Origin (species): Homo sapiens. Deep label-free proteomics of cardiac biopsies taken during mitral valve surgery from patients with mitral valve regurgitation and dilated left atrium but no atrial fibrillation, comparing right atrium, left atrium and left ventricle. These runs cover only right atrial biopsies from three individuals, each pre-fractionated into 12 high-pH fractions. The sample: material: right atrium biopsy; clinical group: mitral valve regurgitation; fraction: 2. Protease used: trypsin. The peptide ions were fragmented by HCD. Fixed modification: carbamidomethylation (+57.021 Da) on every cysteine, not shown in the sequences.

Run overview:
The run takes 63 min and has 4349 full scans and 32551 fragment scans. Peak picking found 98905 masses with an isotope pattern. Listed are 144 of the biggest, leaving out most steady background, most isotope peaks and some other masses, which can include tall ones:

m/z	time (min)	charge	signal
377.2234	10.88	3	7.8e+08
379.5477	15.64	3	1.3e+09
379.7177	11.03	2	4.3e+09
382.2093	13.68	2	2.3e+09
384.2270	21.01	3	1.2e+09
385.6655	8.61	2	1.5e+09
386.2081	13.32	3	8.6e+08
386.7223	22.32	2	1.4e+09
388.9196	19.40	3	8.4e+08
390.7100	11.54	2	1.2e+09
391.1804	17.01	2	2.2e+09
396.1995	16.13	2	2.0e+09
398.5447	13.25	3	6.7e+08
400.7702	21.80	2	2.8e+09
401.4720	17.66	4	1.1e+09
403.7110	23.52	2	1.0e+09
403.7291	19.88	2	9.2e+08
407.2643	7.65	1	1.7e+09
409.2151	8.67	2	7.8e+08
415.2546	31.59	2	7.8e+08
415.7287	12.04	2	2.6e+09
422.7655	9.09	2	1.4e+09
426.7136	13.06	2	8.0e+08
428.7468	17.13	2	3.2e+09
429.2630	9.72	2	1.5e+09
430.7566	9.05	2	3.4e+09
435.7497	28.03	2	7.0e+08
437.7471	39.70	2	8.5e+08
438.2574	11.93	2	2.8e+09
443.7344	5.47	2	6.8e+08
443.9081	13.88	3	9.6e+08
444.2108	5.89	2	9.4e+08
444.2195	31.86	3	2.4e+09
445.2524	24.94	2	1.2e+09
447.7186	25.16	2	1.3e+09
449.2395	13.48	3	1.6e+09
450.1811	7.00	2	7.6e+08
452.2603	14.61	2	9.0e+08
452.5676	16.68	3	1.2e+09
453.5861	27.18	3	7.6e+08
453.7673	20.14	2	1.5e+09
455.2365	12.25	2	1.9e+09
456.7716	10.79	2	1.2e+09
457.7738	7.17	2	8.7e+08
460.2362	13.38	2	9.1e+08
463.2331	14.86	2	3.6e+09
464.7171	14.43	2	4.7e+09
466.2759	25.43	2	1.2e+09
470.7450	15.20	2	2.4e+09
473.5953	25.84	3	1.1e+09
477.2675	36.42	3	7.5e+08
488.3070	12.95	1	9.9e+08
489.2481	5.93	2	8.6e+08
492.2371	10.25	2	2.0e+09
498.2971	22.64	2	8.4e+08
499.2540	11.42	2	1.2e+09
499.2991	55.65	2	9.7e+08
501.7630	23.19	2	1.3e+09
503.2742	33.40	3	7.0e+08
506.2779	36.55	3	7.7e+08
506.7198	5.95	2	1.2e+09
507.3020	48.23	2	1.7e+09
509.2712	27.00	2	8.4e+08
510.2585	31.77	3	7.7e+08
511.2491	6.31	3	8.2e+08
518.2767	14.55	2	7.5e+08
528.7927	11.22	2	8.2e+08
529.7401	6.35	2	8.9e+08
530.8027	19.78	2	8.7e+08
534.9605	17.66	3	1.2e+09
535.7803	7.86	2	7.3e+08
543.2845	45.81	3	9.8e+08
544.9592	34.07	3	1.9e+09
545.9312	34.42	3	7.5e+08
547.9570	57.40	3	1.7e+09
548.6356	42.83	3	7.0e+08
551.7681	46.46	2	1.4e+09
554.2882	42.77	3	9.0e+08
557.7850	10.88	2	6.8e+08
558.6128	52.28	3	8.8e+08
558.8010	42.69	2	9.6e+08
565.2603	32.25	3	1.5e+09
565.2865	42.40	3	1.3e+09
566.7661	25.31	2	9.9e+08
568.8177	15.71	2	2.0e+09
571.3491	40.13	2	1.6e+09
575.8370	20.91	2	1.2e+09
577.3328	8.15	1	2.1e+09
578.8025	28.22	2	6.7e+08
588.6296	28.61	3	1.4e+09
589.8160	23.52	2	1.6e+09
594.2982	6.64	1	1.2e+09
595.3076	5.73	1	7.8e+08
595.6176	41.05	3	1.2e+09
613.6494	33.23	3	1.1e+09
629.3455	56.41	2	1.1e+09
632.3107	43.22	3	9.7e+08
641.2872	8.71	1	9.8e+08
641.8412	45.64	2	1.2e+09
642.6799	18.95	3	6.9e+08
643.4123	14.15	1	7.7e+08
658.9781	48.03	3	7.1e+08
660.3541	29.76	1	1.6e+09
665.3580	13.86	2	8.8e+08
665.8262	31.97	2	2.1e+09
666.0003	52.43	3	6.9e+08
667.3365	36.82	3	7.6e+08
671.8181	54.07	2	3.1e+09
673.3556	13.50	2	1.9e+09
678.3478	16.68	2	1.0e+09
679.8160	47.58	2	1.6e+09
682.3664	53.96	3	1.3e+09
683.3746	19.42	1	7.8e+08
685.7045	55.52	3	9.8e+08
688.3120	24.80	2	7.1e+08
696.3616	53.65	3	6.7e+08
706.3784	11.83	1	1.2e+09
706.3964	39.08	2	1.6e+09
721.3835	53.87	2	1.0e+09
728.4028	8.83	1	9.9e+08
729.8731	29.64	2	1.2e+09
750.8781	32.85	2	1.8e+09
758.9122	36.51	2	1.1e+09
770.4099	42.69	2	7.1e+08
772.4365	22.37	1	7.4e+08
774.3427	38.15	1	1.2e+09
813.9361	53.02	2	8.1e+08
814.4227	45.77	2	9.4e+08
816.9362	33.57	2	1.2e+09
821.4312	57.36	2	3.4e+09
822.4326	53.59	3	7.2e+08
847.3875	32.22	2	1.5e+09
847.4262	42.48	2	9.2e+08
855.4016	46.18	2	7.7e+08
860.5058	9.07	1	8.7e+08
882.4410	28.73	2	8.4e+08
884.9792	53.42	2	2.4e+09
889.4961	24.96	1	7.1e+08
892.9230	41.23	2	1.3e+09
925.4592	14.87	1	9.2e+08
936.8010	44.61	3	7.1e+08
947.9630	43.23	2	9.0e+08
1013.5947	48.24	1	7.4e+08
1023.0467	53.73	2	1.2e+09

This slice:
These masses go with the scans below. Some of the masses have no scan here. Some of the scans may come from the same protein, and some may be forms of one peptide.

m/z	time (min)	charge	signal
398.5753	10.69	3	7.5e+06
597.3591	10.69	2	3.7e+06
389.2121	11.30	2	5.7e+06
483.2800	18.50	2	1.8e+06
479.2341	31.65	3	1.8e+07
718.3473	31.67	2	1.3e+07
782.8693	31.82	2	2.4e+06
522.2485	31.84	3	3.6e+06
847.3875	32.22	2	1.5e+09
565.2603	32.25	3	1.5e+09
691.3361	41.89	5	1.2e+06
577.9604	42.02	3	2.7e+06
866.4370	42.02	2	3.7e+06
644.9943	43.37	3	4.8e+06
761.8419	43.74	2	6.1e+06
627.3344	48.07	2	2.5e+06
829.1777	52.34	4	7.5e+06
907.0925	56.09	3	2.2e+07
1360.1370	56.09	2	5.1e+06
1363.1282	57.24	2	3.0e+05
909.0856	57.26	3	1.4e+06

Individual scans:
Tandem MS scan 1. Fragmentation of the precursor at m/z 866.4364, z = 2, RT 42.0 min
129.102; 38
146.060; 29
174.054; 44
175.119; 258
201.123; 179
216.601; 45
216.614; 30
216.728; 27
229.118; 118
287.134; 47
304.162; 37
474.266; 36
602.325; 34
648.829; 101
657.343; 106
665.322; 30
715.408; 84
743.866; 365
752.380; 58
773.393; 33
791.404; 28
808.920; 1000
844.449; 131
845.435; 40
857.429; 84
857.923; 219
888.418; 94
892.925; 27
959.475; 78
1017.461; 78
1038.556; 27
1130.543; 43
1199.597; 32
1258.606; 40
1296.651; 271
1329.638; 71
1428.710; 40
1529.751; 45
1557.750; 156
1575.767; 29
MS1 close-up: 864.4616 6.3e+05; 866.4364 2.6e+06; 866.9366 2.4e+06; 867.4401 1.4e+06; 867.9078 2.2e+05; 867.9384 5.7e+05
Fragment ions: [(175.119, "y1 +R"), (304.162, "y2 +E"), (474.266, "y4 +AV"), (602.325, "y5 +Q"), (715.408, "y6 +I"), (844.449, "y7 +E"), (959.475, "y8 +D"), (657.343, "y11^2 +PTR"), (752.380, "y12^2 +W[+3.9949]"), (808.920, "y13^2 +I"), (229.118, "b2 +DI"), (773.393, "b6"), (888.418, "b7 +D"), (1017.461, "b8 +E"), (1130.543, "b9 +I"), (1258.606, "b10 +Q"), (1329.638, "b11 +A"), (665.322, "b11^2"), (1428.710, "b12 +V"), (1557.750, "b13 +E"), (287.134, "y2-NH3"), (1199.597, "y10-NH3"), (1296.651, "y11-NH3"), (648.829, "y11-NH3^2"), (743.866, "y12-NH3^2"), (201.123, "a2"), (1529.751, "a13"), (857.429, "prec-H2O^2"), (857.923, "prec-NH3^2")]
Best candidate: DIW[+3.9949]PTRDEIQAVER
Match confidence: high
Source protein: Cytoplasmic aconitate hydratase (ACO1, P21399)

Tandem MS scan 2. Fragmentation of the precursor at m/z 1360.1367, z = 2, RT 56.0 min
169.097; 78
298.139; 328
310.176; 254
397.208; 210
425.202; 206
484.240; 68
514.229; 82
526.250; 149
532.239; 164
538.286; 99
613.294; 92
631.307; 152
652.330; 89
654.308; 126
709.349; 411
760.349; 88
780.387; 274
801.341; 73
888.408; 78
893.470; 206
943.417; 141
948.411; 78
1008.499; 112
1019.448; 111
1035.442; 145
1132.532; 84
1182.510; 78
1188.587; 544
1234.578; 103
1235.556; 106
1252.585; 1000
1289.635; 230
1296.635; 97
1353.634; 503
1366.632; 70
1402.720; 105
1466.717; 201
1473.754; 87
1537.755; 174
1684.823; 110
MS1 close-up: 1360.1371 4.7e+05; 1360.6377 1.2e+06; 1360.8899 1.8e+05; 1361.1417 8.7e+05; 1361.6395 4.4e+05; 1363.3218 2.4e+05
Fragment ions: [(310.176, "y2 +YK"), (425.202, "y3 +D"), (538.286, "y4 +I"), (652.330, "y5 +N"), (709.349, "y6 +G"), (780.387, "y7 +A"), (893.470, "y8 +L"), (1008.499, "y9 +D"), (1252.585, "y11 +PM[+15.9949]"), (1353.634, "y12 +T"), (1466.717, "y13 +L"), (1537.755, "y14 +A"), (1684.823, "y15 +F"), (532.239, "b5"), (631.307, "b6 +V"), (760.349, "b7 +E"), (888.408, "b8 +Q"), (1035.442, "b9 +M[+15.9949]"), (1182.510, "b10 +F"), (1366.632, "b12 +AL"), (1188.587, "y11-CH4SO"), (1234.578, "y11-H2O"), (1289.635, "y12-CH4SO"), (1402.720, "y13-CH4SO"), (1473.754, "y14-CH4SO"), (514.229, "b5-H2O"), (613.294, "b6-H2O"), (169.097, "internal PA"), (298.139, "internal PAE"), (397.208, "internal PAEV"), (526.250, "internal PAEVE"), (654.308, "internal PAEVEQ")]
Best candidate: FSPAEVEQM[+15.9949]FALTPM[+15.9949]DLAGNIDYK
Match confidence: very high
Source protein: Myosin regulatory light chain 2, atrial isoform (MYL7, Q01449)

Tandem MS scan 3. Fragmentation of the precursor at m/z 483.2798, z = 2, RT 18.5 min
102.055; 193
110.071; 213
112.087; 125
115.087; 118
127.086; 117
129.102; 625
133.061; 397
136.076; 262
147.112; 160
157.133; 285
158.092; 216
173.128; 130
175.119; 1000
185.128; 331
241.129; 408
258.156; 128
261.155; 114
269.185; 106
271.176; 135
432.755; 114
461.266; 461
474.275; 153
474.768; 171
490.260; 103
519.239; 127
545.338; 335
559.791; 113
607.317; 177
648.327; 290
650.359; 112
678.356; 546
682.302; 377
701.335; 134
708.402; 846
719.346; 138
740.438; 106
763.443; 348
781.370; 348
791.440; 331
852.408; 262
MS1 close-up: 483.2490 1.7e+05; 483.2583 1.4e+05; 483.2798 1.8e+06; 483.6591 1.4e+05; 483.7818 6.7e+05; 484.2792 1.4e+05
Fragment ions: [(175.119, "y1 +R"), (545.338, "y5"), (708.402, "y6 +Y"), (432.755, "y7^2 +R"), (258.156, "b2 +TR"), (607.317, "b5 +YSV"), (678.356, "b6 +A"), (791.440, "b7 +L"), (158.092, "y1-NH3"), (271.176, "y2-NH3"), (241.129, "b2-NH3"), (650.359, "a6"), (763.443, "a7"), (474.275, "prec-H2O^2"), (474.768, "prec-NH3^2"), (157.133, "internal AL-CO"), (185.128, "internal AL"), (112.087, "imm. R-NH3"), (136.076, "imm. Y")]
Best candidate: TRYSVALR
Match confidence: very high
Source protein: SH3 domain-binding protein 5-like (SH3BP5L, Q7L8J4)

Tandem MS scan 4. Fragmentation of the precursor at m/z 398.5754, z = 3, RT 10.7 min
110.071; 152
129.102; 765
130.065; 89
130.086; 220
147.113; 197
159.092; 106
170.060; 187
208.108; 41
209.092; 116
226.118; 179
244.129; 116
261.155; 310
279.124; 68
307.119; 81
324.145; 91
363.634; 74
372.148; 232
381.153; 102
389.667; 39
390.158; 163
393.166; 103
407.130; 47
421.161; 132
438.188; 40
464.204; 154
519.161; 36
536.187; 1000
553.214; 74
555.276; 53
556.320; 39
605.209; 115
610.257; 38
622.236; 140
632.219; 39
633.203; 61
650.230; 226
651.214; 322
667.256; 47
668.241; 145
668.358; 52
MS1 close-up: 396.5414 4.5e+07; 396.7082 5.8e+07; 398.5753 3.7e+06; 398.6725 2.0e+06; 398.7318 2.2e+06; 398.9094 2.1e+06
Fragment ions: [(147.113, "y1 +K"), (556.320, "b5"), (129.102, "y1-H2O"), (130.086, "y1-NH3"), (110.071, "imm. H")]
Best candidate: IRSQAIHQLK
Match confidence: low
Source protein: Lysine--tRNA ligase (KARS1, Q15046), if the peptide is right

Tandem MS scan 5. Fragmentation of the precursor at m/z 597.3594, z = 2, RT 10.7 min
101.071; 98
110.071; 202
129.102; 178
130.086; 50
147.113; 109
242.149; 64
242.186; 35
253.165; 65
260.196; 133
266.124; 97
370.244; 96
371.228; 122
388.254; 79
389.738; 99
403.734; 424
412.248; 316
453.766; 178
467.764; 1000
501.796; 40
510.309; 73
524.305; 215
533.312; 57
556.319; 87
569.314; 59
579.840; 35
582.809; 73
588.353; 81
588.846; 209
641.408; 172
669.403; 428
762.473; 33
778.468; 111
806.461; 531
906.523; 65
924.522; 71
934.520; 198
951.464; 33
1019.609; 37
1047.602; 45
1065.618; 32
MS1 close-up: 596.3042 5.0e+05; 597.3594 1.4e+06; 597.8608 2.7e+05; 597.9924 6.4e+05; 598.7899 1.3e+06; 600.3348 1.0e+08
Fragment ions: [(147.113, "y1 +K"), (260.196, "y2 +L"), (388.254, "y3 +Q"), (924.522, "y8"), (556.319, "b5"), (669.403, "b6 +I"), (806.461, "b7 +H"), (403.734, "b7^2"), (934.520, "b8 +Q"), (467.764, "b8^2"), (1047.602, "b9 +L"), (524.305, "b9^2"), (129.102, "y1-H2O"), (130.086, "y1-NH3"), (242.186, "y2-H2O"), (370.244, "y3-H2O"), (371.228, "y3-NH3"), (253.165, "b2-NH3"), (641.408, "a6"), (778.468, "a7"), (906.523, "a8"), (1019.609, "a9"), (588.353, "prec-H2O^2"), (588.846, "prec-NH3^2"), (242.149, "internal QL"), (266.124, "internal HQ"), (101.071, "imm. Q"), (110.071, "imm. H")]
Best candidate: IRSQAIHQLK
Match confidence: very high
Source protein: Lysine--tRNA ligase (KARS1, Q15046)

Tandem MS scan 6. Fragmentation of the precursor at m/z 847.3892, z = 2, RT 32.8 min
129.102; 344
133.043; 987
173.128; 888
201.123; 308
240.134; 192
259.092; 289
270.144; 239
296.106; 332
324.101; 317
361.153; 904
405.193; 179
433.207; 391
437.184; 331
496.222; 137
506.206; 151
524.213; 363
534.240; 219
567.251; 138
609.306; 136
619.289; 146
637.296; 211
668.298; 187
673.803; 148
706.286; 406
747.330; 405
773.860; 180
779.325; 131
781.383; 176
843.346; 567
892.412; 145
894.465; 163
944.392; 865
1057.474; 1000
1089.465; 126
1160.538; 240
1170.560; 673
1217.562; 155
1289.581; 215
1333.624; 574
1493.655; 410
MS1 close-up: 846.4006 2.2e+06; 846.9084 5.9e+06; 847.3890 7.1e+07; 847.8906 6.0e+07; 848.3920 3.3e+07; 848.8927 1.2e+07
Fragment ions: [(405.193, "y3 +KEE"), (534.240, "y4 +E"), (706.286, "y6 +GD"), (843.346, "y7 +H"), (944.392, "y8 +T"), (1057.474, "y9 +I"), (1170.560, "y10 +I"), (1333.624, "y11 +Y"), (1493.655, "y12 +C"), (747.330, "y12^2"), (201.123, "b2 +SL"), (361.153, "b3 +C"), (524.213, "b4 +Y"), (637.296, "b5 +I"), (1160.538, "b10"), (1289.581, "b11 +E"), (773.860, "b13^2 +KE"), (259.092, "y2-H2O"), (506.206, "b4-H2O"), (619.289, "b5-H2O"), (173.128, "a2"), (496.222, "a4"), (609.306, "a5"), (296.106, "internal CY-CO"), (324.101, "internal CY"), (437.184, "internal LCY"), (133.043, "imm. C(cam)")]
Best candidate: SLCYIITHGDEKEE
Match confidence: very high
Source protein: Myosin regulatory light chain 2, atrial isoform (MYL7, Q01449)

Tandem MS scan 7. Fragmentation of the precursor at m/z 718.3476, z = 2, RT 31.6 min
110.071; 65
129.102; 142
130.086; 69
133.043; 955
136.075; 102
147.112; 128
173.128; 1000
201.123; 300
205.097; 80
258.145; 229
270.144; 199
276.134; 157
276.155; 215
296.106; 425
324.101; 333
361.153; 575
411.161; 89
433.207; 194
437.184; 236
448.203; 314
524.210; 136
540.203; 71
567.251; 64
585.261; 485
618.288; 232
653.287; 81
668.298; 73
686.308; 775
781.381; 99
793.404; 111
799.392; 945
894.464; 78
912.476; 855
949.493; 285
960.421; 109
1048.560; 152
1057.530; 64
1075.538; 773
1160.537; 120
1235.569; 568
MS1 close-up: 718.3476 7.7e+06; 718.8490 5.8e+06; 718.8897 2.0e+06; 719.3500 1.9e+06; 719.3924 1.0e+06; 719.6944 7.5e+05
Against scan 6, the neutral mass is about 258.08 Da lighter. Shared peaks include that scan's b2, b3 and b10. Moved by the same mass: scan 6's y3 to 147.112 (y1 here), y4 to 276.155 (y2 here), y6 to 448.203 (y4 here), y7 to 585.261 (y5 here), y8 to 686.308 (y6 here).
Fragment ions: [(147.112, "y1 +K"), (276.155, "y2 +E"), (448.203, "y4 +GD"), (585.261, "y5 +H"), (686.308, "y6 +T"), (799.392, "y7 +I"), (912.476, "y8 +I"), (1075.538, "y9 +Y"), (1235.569, "y10 +C"), (618.288, "y10^2"), (201.123, "b2 +SL"), (361.153, "b3 +C"), (1160.537, "b10"), (129.102, "y1-H2O"), (130.086, "y1-NH3"), (258.145, "y2-H2O"), (567.251, "y5-H2O"), (668.298, "y6-H2O"), (781.381, "y7-H2O"), (894.464, "y8-H2O"), (1057.530, "y9-H2O"), (173.128, "a2"), (296.106, "internal CY-CO"), (324.101, "internal CY"), (411.161, "internal THGD"), (437.184, "internal LCY"), (110.071, "imm. H"), (133.043, "imm. C(cam)"), (136.075, "imm. Y")]
Best candidate: SLCYIITHGDEK
Match confidence: very high
Source protein: Myosin regulatory light chain 2, atrial isoform (MYL7, Q01449)

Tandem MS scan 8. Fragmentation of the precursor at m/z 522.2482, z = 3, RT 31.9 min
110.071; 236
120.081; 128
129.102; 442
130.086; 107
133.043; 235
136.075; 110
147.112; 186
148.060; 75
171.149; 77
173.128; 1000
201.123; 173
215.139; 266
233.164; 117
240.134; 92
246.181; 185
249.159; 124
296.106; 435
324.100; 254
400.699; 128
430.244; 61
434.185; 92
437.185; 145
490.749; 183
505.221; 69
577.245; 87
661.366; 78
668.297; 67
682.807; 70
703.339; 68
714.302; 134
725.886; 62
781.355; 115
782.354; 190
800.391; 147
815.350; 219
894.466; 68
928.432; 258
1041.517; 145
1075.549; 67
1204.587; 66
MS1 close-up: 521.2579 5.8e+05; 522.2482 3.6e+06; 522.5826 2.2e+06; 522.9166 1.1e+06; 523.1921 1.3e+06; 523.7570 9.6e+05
Compared with scan 6, the neutral mass is about 129.04 Da lighter. The peaks in common include scan 6's b2. Shifted by that mass: that scan's y6 to 577.245 (y5 here), y7 to 714.302 (y6 here), y8 to 815.350 (y7 here), y9 to 928.432 (y8 here), y10 to 1041.517 (y9 here).
Fragment ions: [(148.060, "y1 +E"), (577.245, "y5"), (714.302, "y6 +H"), (815.350, "y7 +T"), (928.432, "y8 +I"), (1041.517, "y9 +I"), (1204.587, "y10 +Y"), (682.807, "y11^2 +C"), (201.123, "b2 +SL"), (173.128, "a2"), (437.185, "internal LCY"), (110.071, "imm. H"), (133.043, "imm. C(cam)"), (136.075, "imm. Y")]
Best candidate: SLCYIITHGDEKE
Match confidence: very high
Source protein: Myosin regulatory light chain 2, atrial isoform (MYL7, Q01449)

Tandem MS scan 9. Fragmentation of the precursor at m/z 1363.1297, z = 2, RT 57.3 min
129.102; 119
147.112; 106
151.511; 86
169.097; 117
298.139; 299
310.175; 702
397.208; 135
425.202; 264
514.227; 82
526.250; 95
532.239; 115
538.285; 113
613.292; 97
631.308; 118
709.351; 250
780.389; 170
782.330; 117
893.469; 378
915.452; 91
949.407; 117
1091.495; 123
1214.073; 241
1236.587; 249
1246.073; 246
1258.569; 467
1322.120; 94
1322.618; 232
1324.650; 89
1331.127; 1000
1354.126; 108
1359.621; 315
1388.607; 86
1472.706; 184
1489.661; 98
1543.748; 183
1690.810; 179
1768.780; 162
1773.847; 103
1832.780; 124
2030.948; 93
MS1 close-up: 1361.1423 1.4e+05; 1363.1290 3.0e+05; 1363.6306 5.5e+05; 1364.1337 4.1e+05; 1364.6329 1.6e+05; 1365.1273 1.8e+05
Compared with scan 2, the neutral mass is about 5.99 Da heavier. The peaks in common include scan 2's b5, b6, y2, y3, y4, y6, y7 and y8. Shifted by that mass: that scan's y11 to 1258.569, y12 to 1359.621, y13 to 1472.706, y14 to 1543.748, y15 to 1690.810.
Fragment ions: [(147.112, "y1 +K"), (310.175, "y2 +Y"), (425.202, "y3 +D"), (538.285, "y4 +I"), (709.351, "y6 +GN"), (780.389, "y7 +A"), (893.469, "y8 +L"), (1258.569, "y11 +PMD[+21.9819]"), (1359.621, "y12 +T"), (1472.706, "y13 +L"), (1543.748, "y14 +A"), (1690.810, "y15 +F"), (1246.073, "y22^2"), (532.239, "b5"), (631.308, "b6 +V"), (1832.780, "b16"), (129.102, "y1-H2O"), (1773.847, "y16-CH4SO"), (2030.948, "y18-CH4SO"), (1214.073, "y22-CH4SO^2"), (514.227, "b5-H2O"), (613.292, "b6-H2O"), (1768.780, "b16-CH4SO"), (1331.127, "prec-CH4SO^2"), (1354.126, "prec-H2O^2"), (169.097, "internal PA"), (298.139, "internal PAE"), (397.208, "internal PAEV"), (526.250, "internal PAEVE")]
Best candidate: FSPAEVEQM[+15.9949]FALTPMDLAGNIDYK plus a sodium ion in place of a proton (+21.982 Da), site not determined
Match confidence: high
Source protein: Myosin regulatory light chain 2, atrial isoform (MYL7, Q01449)

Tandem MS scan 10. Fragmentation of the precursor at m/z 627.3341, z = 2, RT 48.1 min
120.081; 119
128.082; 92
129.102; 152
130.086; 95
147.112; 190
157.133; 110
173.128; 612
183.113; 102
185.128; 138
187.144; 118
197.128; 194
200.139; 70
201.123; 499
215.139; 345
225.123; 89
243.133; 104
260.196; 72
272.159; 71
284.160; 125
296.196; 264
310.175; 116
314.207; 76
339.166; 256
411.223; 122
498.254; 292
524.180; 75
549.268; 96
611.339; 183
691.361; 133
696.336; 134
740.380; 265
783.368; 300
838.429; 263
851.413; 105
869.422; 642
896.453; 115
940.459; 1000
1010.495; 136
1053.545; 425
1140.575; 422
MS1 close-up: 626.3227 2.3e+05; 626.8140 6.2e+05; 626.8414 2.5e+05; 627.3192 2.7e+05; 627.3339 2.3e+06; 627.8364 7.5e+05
Fragment ions: [(147.112, "y1 +K"), (310.175, "y2 +Y"), (411.223, "y3 +T"), (498.254, "y4 +S"), (611.339, "y5 +L"), (740.380, "y6 +E"), (869.422, "y7 +E"), (940.459, "y8 +A"), (1053.545, "y9 +L"), (1140.575, "y10 +S"), (201.123, "b2 +LS"), (314.207, "b3 +L"), (129.102, "y1-H2O"), (130.086, "y1-NH3"), (851.413, "y7-H2O"), (183.113, "b2-H2O"), (296.196, "b3-H2O"), (173.128, "a2"), (157.133, "internal LA-CO"), (185.128, "internal LA"), (215.139, "internal EL-CO"), (225.123, "internal EL-H2O"), (243.133, "internal EL"), (272.159, "internal SLA")]
Best candidate: LSLAEELSTYK
Match confidence: very high
Source protein: Syncoilin (SYNC, Q9H7C4)

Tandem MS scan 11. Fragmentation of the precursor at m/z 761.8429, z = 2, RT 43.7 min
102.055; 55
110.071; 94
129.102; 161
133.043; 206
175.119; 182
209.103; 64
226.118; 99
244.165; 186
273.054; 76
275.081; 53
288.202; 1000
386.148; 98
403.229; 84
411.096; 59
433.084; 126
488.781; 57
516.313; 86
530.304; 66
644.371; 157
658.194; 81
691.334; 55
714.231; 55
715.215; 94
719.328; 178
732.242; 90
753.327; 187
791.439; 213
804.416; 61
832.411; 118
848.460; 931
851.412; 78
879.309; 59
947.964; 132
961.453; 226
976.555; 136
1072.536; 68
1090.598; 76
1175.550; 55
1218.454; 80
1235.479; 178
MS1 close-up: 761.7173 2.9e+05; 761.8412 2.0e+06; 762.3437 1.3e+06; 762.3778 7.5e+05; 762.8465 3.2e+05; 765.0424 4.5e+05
Fragment ions: no ion series assigned
Best candidate: no confident match

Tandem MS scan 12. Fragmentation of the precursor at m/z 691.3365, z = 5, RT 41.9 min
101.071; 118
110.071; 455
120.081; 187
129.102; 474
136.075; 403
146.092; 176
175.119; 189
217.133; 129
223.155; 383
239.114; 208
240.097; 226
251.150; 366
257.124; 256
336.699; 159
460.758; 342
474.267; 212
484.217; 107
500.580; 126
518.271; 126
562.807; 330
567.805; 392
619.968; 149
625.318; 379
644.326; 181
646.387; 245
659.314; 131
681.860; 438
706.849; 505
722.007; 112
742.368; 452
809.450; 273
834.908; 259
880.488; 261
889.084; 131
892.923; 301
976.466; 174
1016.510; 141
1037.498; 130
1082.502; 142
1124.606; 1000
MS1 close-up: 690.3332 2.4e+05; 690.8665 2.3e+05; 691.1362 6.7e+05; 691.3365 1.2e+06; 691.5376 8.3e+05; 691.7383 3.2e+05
Fragment ions: [(175.119, "y1 +R"), (336.699, "y5^2"), (460.758, "y7^2 +FT"), (518.271, "y8^2 +D"), (567.805, "y9^2 +V"), (625.318, "y10^2 +D"), (706.849, "y11^2 +Y"), (742.368, "y12^2 +A"), (834.908, "y14^2 +GQ"), (976.466, "y17^2 +GPE"), (1082.502, "y19^2 +PD"), (722.007, "y19^3"), (251.150, "b2 +HI"), (659.314, "b6"), (644.326, "b11^2"), (500.580, "b13^3 +PD"), (223.155, "a2"), (257.124, "internal GQA"), (101.071, "imm. Q"), (110.071, "imm. H"), (120.081, "imm. F"), (136.075, "imm. Y")]
Best candidate: HITGSYKVTYHPDGPEGQAYDVDFTPPFRR as its M+2 isotope
Match confidence: high
Source protein: Lysine--tRNA ligase (KARS1, Q15046)

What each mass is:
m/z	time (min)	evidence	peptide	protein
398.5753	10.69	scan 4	IRSQAIHQLK (uncertain)	KARS1, if the peptide is right
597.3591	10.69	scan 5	IRSQAIHQLK	KARS1
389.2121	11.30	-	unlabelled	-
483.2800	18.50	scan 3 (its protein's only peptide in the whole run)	TRYSVALR	SH3BP5L (rests on one peptide)
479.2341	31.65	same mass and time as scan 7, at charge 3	SLCYIITHGDEK	MYL7
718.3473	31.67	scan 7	SLCYIITHGDEK	MYL7
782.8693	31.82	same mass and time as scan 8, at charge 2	SLCYIITHGDEKE	MYL7
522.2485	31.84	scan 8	SLCYIITHGDEKE	MYL7
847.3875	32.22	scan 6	SLCYIITHGDEKEE	MYL7
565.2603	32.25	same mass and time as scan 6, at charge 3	SLCYIITHGDEKEE	MYL7
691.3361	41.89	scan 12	HITGSYKVTYHPDGPEGQAYDVDFTPPFRR as its M+2 isotope	KARS1
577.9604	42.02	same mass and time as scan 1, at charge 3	DIW[+3.9949]PTRDEIQAVER	ACO1
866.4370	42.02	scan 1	DIW[+3.9949]PTRDEIQAVER	ACO1
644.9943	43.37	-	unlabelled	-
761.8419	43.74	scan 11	unlabelled	-
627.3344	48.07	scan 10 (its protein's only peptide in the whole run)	LSLAEELSTYK	SYNC (rests on one peptide)
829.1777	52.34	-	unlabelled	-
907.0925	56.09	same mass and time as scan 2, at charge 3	FSPAEVEQM[+15.9949]FALTPM[+15.9949]DLAGNIDYK	MYL7
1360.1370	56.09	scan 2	FSPAEVEQM[+15.9949]FALTPM[+15.9949]DLAGNIDYK	MYL7
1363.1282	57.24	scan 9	FSPAEVEQM[+15.9949]FALTPMDLAGNIDYK and a sodium ion in place of a proton (+21.982 Da), position not fixed by the fragments	MYL7
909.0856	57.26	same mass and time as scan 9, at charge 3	FSPAEVEQM[+15.9949]FALTPMDLAGNIDYK and a sodium ion in place of a proton (+21.982 Da), position not fixed by the fragments	MYL7

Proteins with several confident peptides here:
- Scans 2, 6, 7, 8 and 9: 4 peptides of Myosin regulatory light chain 2, atrial isoform (MYL7, Q01449). These scans cover residues 138-175 of its 175 residues.
- Scans 5 and 12: 2 peptides of Lysine--tRNA ligase (KARS1, Q15046). These scans cover residues 79-88 and 364-393 of its 597 residues. Scan 4 may belong here too.